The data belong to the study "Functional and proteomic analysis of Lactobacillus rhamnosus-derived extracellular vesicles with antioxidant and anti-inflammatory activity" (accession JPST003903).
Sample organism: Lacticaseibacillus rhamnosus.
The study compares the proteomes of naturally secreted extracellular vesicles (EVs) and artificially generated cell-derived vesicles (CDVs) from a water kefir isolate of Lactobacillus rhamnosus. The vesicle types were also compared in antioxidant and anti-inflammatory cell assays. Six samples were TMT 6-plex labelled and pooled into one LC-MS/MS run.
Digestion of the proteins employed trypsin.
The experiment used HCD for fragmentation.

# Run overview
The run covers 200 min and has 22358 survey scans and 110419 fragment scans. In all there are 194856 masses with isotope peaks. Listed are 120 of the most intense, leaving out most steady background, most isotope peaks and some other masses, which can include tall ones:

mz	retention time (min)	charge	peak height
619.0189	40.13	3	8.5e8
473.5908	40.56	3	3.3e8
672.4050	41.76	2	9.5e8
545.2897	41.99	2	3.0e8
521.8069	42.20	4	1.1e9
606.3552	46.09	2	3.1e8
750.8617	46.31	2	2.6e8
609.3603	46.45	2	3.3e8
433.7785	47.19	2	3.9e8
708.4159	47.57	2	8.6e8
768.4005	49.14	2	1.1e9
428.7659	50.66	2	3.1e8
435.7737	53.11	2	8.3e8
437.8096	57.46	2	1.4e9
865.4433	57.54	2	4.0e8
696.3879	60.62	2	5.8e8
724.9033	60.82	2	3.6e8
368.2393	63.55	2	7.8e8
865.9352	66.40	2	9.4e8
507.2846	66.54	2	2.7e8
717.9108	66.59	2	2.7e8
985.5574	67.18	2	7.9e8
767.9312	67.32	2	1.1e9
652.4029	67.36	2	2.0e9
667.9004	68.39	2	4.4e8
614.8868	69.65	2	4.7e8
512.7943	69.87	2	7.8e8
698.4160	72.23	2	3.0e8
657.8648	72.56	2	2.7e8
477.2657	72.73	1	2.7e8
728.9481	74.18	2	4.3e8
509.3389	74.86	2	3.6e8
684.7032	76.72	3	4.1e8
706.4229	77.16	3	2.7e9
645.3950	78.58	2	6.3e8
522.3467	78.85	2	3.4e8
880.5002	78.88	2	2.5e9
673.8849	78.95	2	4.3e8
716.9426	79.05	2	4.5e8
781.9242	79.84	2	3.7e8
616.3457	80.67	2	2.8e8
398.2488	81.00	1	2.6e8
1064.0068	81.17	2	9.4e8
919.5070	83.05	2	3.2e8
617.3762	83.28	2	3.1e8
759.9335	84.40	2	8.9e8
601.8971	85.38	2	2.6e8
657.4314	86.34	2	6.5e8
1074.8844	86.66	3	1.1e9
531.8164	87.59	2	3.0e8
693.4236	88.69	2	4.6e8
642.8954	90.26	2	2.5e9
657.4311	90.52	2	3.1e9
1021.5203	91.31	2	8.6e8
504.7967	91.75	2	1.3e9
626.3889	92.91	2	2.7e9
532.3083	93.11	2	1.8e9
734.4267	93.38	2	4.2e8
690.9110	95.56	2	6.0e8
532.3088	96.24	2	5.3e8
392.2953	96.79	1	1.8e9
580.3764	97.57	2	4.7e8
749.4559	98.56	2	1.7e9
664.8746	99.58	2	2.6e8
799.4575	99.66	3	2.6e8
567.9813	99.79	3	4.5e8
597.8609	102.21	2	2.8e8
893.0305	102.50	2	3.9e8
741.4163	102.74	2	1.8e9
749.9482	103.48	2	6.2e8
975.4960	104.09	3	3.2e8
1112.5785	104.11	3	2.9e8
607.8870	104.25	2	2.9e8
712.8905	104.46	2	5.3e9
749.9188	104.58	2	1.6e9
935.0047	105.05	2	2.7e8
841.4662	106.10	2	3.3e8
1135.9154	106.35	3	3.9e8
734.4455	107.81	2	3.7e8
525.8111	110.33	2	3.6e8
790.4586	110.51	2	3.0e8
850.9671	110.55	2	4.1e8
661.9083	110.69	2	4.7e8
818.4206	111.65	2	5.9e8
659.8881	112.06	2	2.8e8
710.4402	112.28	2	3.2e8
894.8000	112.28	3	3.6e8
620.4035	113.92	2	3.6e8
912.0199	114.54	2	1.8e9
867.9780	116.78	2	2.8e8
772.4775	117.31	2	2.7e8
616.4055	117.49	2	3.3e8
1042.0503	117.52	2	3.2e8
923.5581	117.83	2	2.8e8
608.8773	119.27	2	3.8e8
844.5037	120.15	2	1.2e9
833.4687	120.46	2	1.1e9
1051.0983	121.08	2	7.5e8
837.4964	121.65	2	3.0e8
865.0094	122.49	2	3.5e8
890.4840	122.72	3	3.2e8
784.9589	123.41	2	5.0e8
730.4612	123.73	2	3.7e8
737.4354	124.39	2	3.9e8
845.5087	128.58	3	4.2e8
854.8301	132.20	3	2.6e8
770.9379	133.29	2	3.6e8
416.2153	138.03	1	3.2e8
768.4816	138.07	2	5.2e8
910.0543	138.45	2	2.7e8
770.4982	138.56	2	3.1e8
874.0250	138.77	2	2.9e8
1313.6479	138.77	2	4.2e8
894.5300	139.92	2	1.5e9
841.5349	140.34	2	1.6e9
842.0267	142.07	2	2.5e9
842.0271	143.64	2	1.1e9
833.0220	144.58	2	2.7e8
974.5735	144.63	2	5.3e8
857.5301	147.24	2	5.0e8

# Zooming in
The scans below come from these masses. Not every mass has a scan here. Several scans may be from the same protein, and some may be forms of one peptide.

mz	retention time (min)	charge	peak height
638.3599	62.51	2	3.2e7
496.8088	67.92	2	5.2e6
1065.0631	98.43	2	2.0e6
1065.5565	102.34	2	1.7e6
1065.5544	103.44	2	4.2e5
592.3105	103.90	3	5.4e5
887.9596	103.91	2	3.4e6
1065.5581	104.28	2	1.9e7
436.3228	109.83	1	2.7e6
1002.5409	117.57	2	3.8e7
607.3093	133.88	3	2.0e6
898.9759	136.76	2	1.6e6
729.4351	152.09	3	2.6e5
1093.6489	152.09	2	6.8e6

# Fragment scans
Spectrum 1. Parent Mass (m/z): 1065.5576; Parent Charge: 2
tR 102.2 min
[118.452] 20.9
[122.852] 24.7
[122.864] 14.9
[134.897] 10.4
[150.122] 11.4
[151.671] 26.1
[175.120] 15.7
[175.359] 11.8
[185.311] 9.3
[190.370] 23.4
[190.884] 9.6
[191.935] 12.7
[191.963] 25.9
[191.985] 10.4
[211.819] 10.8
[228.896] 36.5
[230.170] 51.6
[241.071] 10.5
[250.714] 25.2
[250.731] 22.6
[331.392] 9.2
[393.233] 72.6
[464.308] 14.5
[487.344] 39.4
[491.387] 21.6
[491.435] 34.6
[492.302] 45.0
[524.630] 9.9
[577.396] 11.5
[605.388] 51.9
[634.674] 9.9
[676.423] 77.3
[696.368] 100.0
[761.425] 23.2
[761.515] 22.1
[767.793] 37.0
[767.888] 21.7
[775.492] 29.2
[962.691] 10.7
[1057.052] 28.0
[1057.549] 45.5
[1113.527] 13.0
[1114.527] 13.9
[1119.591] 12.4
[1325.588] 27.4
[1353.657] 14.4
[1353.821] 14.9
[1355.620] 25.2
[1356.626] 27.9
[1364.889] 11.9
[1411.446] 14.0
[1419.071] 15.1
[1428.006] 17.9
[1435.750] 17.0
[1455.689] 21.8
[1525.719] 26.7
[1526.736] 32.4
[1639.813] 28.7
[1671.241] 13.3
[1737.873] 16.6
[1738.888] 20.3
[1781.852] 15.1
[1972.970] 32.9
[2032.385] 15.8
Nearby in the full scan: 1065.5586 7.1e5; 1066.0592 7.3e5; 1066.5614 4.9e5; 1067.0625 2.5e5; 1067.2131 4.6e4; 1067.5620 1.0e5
Best match: [TMT6plex]-YVLAVNQNTSN[Deamidated]GTLYSR
Probability correct: 0.98
Fragment ions:
y6+ 696.368
b4+ 676.423
b1+ 393.233
b3+ 605.388
tag ion 230.170
precursor-NH3++ isotope 1057.549
b2+ 492.302
b5+ 775.492
precursor-NH3++ 1057.052
y12+ isotope 1356.626
y14+ 1525.719
y12+ 1355.620
y16+ isotope 1738.888
y16+ 1737.873
y1+ 175.120
a2+ 464.308
y10+ isotope 1114.527
y10+ 1113.527
a3+ 577.396

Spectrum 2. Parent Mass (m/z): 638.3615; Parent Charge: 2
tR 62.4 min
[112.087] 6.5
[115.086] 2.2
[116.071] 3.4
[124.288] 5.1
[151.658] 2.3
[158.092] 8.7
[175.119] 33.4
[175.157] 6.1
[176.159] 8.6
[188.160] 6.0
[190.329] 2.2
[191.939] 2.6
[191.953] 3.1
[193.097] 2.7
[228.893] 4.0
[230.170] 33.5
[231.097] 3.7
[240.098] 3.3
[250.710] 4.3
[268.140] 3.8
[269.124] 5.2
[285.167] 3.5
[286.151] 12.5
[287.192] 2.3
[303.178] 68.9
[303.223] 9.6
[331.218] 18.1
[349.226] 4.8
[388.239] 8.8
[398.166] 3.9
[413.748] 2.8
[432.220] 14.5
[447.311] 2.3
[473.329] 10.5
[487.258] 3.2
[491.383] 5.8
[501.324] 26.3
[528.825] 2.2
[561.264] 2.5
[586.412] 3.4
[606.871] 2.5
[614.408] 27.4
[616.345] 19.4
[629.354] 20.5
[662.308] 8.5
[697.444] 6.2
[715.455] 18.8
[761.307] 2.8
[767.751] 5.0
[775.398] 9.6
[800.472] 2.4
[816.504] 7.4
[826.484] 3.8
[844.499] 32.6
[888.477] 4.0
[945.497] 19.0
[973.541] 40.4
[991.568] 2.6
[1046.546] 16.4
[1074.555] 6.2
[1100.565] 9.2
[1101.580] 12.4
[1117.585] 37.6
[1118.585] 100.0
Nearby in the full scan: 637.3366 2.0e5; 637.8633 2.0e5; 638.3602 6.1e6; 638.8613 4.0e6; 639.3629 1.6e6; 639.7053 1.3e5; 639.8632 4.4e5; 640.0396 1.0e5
Best match: [TMT6plex]-TGLLTEEQR
Probability correct: 0.99
Fragment ions:
y2+ 303.178
b7+ 973.541
tag ion 230.170
y1+ 175.119
b6+ 844.499
b4+ 614.408
b3+ 501.324
precursor-H2O++ 629.354
y8+ 945.497
b5+ 715.455
b1+ 331.218
y3+ 432.220
y2-NH3+ 286.151
a3+ 473.329
a1+ 303.223
y6+ 775.398
b2+ 388.239
y1-NH3+ 158.092
y5+ 662.308
a6+ 816.504
imm(R-NH3) 112.087
b5-H2O+ 697.444
y7+ 888.477
b6-H2O+ 826.484
internal TE 231.097
y2-H2O+ 285.167
a4+ 586.412
y4+ 561.264

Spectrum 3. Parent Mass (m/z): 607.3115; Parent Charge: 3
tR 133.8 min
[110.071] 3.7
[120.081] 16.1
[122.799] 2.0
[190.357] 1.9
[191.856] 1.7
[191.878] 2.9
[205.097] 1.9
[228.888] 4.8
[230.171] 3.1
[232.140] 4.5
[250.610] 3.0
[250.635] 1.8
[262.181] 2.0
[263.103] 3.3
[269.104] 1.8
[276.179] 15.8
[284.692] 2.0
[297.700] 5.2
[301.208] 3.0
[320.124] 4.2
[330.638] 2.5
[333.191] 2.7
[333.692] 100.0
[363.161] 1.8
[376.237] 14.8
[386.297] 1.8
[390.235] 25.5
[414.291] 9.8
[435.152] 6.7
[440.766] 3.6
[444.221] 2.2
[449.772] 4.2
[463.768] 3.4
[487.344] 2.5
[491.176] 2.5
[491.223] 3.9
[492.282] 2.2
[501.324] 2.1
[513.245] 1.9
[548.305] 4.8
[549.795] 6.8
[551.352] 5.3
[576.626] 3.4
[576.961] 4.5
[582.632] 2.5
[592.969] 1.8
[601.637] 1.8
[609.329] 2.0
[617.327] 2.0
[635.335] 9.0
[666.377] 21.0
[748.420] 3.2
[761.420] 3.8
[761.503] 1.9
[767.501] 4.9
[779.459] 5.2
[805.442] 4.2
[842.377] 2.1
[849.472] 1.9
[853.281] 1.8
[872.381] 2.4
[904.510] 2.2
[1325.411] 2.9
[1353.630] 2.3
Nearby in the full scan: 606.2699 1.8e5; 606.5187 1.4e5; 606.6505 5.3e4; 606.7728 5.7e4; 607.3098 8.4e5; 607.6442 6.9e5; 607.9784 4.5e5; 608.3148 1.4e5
Best match: [TMT6plex]-GFNSLTVFAVSPDGR with an aluminium ion in place of three protons (+23.958 Da) (unlocalised)
Probability correct: 0.40
Competing matches: other, probability 0.60
Fragment ions:
imm(F) 120.081
b4+ 635.335
b3+ 548.305
y2+ 232.140
b5+ 748.420
tag ion 230.171
y8+ 872.381
b4-H2O+ 617.327
b6+ 849.472
y5-H2O++ 269.104
precursor-NH3+++ 601.637
y7++ 363.161

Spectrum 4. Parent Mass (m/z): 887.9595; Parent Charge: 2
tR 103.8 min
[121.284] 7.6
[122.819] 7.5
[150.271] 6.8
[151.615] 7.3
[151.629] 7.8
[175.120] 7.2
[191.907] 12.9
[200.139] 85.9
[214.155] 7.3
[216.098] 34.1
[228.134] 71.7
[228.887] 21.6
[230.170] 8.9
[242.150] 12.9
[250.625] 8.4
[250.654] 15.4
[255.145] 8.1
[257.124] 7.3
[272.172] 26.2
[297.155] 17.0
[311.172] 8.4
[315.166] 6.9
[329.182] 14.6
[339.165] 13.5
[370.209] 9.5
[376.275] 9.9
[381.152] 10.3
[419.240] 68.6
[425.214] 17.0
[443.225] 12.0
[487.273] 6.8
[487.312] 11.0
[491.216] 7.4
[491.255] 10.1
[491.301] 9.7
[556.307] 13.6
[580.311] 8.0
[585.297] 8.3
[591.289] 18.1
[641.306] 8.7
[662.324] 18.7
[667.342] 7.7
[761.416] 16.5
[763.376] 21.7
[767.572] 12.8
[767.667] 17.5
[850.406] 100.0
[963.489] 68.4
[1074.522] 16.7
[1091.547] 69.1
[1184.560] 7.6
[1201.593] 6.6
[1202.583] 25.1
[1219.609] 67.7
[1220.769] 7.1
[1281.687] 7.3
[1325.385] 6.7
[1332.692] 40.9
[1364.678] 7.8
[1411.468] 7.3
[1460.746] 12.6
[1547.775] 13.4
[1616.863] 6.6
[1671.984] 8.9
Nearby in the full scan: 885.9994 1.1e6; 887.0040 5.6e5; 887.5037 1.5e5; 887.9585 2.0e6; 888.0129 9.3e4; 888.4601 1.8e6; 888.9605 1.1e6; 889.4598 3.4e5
Best match: NLSQLQQISTAGDFPR
Probability correct: 0.99
Fragment ions:
y8+ 850.406
a2+ 200.139
b2+ 228.134
y10+ 1091.547
y3+ 419.240
y9+ 963.489
y11+ 1219.609
y12+ 1332.692
internal SQ 216.098
y2+ 272.172
y11-NH3+ 1202.583
y7+ 763.376
y6+ 662.324
y5+ 591.289
b3-H2O+ 297.155
b4-H2O+ 425.214
y10-NH3+ 1074.522
internal LSQ 329.182
b5+ 556.307
y14+ 1547.775
internal QL 242.150
y13+ 1460.746
b4+ 443.225
internal QLQ 370.209
internal LSQ-H2O 311.172
y2-NH3+ 255.145
b6-NH3+ 667.342
internal QL-CO 214.155
internal QQ 257.124
y1+ 175.120
b3+ 315.166
y11-H2O+ 1201.593

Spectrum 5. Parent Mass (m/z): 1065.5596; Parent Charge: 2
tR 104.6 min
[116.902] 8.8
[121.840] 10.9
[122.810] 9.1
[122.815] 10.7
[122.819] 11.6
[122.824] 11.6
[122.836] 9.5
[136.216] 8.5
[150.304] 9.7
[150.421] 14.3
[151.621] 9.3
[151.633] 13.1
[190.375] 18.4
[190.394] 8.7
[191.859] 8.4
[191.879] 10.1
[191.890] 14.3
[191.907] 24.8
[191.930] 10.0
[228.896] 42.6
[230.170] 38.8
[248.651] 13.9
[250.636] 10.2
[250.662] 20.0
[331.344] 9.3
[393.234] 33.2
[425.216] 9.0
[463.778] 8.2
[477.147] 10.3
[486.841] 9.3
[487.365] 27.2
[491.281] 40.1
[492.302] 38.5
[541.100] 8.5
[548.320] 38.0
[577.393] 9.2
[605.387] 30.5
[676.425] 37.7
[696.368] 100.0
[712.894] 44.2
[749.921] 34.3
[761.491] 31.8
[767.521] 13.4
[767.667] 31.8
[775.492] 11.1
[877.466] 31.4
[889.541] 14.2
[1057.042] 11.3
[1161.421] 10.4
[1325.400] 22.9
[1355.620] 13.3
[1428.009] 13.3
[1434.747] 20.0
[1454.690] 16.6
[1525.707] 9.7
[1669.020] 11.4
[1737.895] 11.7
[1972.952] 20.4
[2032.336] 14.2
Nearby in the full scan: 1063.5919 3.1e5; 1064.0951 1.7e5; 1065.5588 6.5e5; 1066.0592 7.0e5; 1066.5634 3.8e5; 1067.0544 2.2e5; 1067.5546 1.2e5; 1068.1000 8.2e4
Same precursor as scan 1, but 2 min later. Recurring here: that scan's b1+, b2+, b3+, b4+, b5+, y6+ and y12+.
Best match: [TMT6plex]-YVLAVNQNTSN[Deamidated]GTLYSR
Probability correct: 0.99
Fragment ions:
y6+ 696.368
tag ion 230.170
b2+ 492.302
b4+ 676.425
b1+ 393.234
b3+ 605.387
b11+ 1434.747
y13+ 1454.690
b6+ 889.541
y12+ 1355.620
precursor-NH3++ 1057.042
b5+ 775.492
a3+ 577.393
y3+ 425.216

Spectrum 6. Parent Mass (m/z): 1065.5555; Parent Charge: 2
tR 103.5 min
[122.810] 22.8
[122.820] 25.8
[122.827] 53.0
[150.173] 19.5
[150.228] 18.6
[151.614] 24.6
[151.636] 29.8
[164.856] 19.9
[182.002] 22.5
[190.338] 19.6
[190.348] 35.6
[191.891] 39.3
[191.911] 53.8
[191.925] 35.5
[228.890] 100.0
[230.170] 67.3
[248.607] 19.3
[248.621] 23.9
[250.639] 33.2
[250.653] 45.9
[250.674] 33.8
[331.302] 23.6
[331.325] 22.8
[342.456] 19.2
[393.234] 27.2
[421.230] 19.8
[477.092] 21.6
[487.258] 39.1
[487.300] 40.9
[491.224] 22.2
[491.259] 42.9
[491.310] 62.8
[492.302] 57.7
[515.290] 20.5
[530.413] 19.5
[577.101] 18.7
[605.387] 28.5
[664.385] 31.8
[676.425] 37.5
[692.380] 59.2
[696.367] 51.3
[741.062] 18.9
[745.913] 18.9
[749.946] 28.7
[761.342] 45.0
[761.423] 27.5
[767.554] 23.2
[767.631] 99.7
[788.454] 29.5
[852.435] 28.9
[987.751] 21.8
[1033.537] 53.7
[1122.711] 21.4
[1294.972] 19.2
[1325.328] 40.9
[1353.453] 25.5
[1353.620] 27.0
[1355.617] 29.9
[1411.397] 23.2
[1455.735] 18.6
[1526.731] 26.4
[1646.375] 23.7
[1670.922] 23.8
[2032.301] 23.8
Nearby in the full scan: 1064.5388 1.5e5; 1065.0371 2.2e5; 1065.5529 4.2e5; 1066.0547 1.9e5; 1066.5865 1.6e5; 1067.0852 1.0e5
The same precursor as scan 1. The peaks in common include that scan's b1+, b2+, b3+, b4+, y6+ and y12+.
Best match: [TMT6plex]-YVLAVNQNTSN[Deamidated]GTLYSR
Probability correct: 0.55
Competing matches: other, probability 0.45
Fragment ions:
tag ion 230.170
b2+ 492.302
y6+ 696.367
b4+ 676.425
y12+ 1355.617
b3+ 605.387
b1+ 393.234

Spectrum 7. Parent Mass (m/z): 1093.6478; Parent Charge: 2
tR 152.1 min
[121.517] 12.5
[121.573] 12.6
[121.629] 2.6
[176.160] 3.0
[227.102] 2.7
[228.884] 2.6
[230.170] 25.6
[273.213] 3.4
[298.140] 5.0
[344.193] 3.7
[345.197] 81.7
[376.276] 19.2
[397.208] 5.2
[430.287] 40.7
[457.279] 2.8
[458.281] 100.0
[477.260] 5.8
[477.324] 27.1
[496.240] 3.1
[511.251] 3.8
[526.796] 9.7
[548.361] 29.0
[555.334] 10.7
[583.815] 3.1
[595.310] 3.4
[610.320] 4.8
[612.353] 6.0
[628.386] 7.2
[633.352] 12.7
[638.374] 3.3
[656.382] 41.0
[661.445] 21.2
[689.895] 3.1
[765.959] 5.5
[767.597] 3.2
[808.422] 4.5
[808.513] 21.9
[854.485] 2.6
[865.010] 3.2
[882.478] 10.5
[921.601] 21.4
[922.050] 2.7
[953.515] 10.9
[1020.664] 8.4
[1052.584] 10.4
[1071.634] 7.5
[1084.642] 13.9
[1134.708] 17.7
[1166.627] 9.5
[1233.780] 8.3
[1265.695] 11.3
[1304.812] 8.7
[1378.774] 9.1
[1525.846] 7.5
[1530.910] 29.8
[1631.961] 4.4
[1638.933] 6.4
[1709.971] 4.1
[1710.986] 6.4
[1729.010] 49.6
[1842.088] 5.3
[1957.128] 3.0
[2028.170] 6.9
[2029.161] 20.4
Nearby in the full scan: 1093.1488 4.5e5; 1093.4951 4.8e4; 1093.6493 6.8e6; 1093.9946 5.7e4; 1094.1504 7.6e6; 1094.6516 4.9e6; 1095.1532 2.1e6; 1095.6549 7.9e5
Best match: [TMT6plex]-DIPTPEAVNVLFLATK[TMT6plex]
Probability correct: 0.99
Fragment ions:
b2+ 458.281
b1+ 345.197
y14+ 1729.010
b4+ 656.382
a2+ 430.287
y12+ 1530.910
y3+ 548.361
y2+ 477.324
tag ion 230.170
y5+ 808.513
y6+ 921.601
y4+ 661.445
y1+ 376.276
y8+ 1134.708
precursor-H2O++ 1084.642
b10+ 1265.695
b7+ 953.515
b3+ 555.334
b6+ 882.478
b8+ 1052.584
b9+ 1166.627
b11+ 1378.774
y10+ 1304.812
y7+ 1020.664
y9+ 1233.780
b12+ 1525.846
a4+ 628.386
b13+ 1638.933
y14-H2O+ 1710.986
y12++ 765.959
y15+ 1842.088
internal PEAV 397.208
internal PEA 298.140
internal PEAVNV 610.320
y13+ 1631.961
b14+ 1709.971
internal PEAVN 511.251
internal PTPEAV 595.310
b4-H2O+ 638.374
y14++ 865.010
internal PTPEA 496.240
internal PE 227.102
a6+ 854.485

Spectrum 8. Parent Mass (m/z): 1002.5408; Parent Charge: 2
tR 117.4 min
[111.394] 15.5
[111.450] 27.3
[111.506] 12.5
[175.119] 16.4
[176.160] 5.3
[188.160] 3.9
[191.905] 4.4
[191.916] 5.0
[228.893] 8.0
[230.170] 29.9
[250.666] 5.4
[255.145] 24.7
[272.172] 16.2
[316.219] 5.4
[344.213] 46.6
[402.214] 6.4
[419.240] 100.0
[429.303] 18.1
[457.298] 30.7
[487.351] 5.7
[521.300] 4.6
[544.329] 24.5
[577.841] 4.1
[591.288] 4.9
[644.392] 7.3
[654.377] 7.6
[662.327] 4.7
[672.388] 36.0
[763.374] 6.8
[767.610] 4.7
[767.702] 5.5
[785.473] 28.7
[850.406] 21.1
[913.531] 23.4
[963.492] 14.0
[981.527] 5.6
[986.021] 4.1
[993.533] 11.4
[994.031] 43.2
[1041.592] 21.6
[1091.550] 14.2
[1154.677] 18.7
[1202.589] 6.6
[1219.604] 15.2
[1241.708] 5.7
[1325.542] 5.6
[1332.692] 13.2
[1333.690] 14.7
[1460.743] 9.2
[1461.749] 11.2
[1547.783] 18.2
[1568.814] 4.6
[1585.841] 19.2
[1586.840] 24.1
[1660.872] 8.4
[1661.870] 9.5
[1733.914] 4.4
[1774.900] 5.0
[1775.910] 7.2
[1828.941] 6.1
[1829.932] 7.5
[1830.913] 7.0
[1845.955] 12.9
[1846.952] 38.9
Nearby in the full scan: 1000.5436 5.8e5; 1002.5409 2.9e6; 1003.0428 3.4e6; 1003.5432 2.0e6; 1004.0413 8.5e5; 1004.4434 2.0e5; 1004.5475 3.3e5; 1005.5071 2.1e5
Relative to scan 4, the neutral mass is about 229.16 Da heavier. Shared peaks include scan 4's y7+, y8+, y9+, y10+, y11+, y12+, y13+ and y14+. Shifted by that mass: scan 4's b2+ to 457.298, b3+ to 544.329, b4+ to 672.388, b5+ to 785.473.
Best match: [TMT6plex]-NLSQLQQISTAGDFPR
Probability correct: 0.99
Fragment ions:
y3+ 419.240
b1+ 344.213
precursor-NH3++ 994.031
b4+ 672.388
b2+ 457.298
tag ion 230.170
b5+ 785.473
y2-NH3+ 255.145
b3+ 544.329
b13+ isotope 1586.840
b6+ 913.531
b7+ 1041.592
y8+ 850.406
b13+ 1585.841
b8+ 1154.677
y14+ 1547.783
a2+ 429.303
y1+ 175.119
y2+ 272.172
y11+ 1219.604
y12+ isotope 1333.690
y10+ 1091.550
y9+ 963.492
y12+ 1332.692
precursor-H2O++ 993.533
y13+ isotope 1461.749
y15+ isotope 1661.870
y13+ 1460.743
y15+ 1660.872
b4-H2O+ 654.377
a4+ 644.392
y7+ 763.374
y11-NH3+ 1202.589
y3-NH3+ 402.214
b9+ 1241.708
a1+ 316.219
y5+ 591.288
y6+ 662.327
b13-NH3+ 1568.814

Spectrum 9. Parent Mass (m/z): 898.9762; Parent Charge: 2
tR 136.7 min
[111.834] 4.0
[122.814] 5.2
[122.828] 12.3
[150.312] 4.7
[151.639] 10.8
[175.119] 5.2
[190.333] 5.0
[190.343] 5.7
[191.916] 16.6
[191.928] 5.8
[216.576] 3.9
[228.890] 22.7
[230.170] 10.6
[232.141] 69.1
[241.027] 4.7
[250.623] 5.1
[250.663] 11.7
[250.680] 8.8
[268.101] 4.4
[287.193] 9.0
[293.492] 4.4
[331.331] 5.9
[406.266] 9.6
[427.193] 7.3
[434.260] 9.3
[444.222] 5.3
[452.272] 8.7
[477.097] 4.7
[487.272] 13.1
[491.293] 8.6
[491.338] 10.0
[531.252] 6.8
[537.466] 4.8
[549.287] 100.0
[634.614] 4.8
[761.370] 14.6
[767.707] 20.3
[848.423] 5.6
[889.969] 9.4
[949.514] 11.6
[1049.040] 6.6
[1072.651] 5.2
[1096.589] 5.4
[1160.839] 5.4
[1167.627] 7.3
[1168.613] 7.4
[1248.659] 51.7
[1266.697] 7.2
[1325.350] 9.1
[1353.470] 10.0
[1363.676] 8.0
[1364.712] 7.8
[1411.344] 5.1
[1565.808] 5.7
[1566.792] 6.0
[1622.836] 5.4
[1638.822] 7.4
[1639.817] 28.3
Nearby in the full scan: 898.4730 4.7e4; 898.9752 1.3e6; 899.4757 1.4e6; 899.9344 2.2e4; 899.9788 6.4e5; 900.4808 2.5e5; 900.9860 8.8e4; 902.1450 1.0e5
Best match: [TMT6plex]-GFN[Deamidated]SLTVFAVSPDGR
Probability correct: 0.99
Fragment ions:
b3+ 549.287
y2+ 232.141
y12+ 1248.659
b7+ 949.514
tag ion 230.170
a2+ 406.266
precursor-H2O++ 889.969
b2+ 434.260
b1+ 287.193
y13+ 1363.676
y4-NH3+ 427.193
b9+ 1167.627
b10+ 1266.697
y5+ 531.252
b13+ 1565.808
y8+ 848.423
b14+ 1622.836
b8+ 1096.589
y4+ 444.222
y1+ 175.119

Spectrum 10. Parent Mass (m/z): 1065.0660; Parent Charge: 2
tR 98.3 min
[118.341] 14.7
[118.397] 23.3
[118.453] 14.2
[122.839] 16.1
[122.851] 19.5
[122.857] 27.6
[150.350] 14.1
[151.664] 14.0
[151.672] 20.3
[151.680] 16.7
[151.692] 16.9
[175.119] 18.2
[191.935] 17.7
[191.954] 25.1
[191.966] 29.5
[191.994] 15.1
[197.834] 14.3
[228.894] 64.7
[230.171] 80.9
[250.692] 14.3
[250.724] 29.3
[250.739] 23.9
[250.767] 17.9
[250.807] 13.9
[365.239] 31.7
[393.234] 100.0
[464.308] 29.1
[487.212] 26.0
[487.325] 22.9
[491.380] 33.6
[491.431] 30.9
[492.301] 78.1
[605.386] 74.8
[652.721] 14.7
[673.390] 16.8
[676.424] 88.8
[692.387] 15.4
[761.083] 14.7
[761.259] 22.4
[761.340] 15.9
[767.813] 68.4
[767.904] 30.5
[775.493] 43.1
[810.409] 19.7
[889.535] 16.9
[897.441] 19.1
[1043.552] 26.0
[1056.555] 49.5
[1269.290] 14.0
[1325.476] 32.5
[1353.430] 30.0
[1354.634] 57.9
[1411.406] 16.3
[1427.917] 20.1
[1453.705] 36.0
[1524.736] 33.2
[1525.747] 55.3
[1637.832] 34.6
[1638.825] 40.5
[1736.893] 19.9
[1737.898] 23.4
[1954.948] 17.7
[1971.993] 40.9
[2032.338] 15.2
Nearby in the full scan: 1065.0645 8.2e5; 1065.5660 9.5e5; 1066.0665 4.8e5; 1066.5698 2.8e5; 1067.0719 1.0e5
Compared with scan 1, the neutral mass is about 0.98 Da lighter. Recurring here: that scan's b1+, b2+, b3+, b4+, b5+ and y1+. Moved by the same mass: scan 1's y12+ to 1354.634, y14+ to 1524.736, y16+ to 1736.893.
Best match: [TMT6plex]-YVLAVNQNTSNGTLYSR
Probability correct: 0.99
Fragment ions:
b1+ 393.234
b4+ 676.424
tag ion 230.171
b2+ 492.301
b3+ 605.386
y12+ 1354.634
y14+ isotope 1525.747
precursor-NH3++ 1056.555
b5+ 775.493
y15+ isotope 1638.825
y13+ 1453.705
y15+ 1637.832
y14+ 1524.736
a1+ 365.239
a2+ 464.308
y16+ isotope 1737.898
y16+ 1736.893
y7+ 810.409
y8+ 897.441
y1+ 175.119
b6+ 889.535

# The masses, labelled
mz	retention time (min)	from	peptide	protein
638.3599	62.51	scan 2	[TMT6plex]-TGLLTEEQR	Lactonase family protein (A0A508YZT1)
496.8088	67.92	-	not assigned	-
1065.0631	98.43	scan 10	[TMT6plex]-YVLAVNQNTSNGTLYSR	Lactonase family protein (A0A508YZT1)
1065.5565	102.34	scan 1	[TMT6plex]-YVLAVNQNTSN[Deamidated]GTLYSR	Lactonase family protein (A0A508YZT1)
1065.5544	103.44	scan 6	[TMT6plex]-YVLAVNQNTSN[Deamidated]GTLYSR (uncertain)	Lactonase family protein (A0A508YZT1), if the peptide is right
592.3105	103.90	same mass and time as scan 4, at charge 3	NLSQLQQISTAGDFPR	Lactonase family protein (A0A508YZT1)
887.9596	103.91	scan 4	NLSQLQQISTAGDFPR	Lactonase family protein (A0A508YZT1)
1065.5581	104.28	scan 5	[TMT6plex]-YVLAVNQNTSN[Deamidated]GTLYSR	Lactonase family protein (A0A508YZT1)
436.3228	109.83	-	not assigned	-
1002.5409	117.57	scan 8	[TMT6plex]-NLSQLQQISTAGDFPR	Lactonase family protein (A0A508YZT1)
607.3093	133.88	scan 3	[TMT6plex]-GFNSLTVFAVSPDGR and an aluminium ion in place of three protons (+23.958 Da), position not fixed by the fragments (only a guess)	Lactonase family protein (A0A508YZT1), if the peptide is right
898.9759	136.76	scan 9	[TMT6plex]-GFN[Deamidated]SLTVFAVSPDGR	Lactonase family protein (A0A508YZT1)
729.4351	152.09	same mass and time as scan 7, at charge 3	[TMT6plex]-DIPTPEAVNVLFLATK[TMT6plex]	Lactonase family protein (A0A508YZT1)
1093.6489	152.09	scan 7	[TMT6plex]-DIPTPEAVNVLFLATK[TMT6plex]	Lactonase family protein (A0A508YZT1)

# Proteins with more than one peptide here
- Scans 1, 2, 4, 5, 7, 8, 9 and 10: 5 peptides of Lactonase family protein (E6L36_10560, A0A508YZT1). These scans cover residues 262-292, 302-318 and 322-346 of its 346 residues. Scans 3 and 6 may belong here too.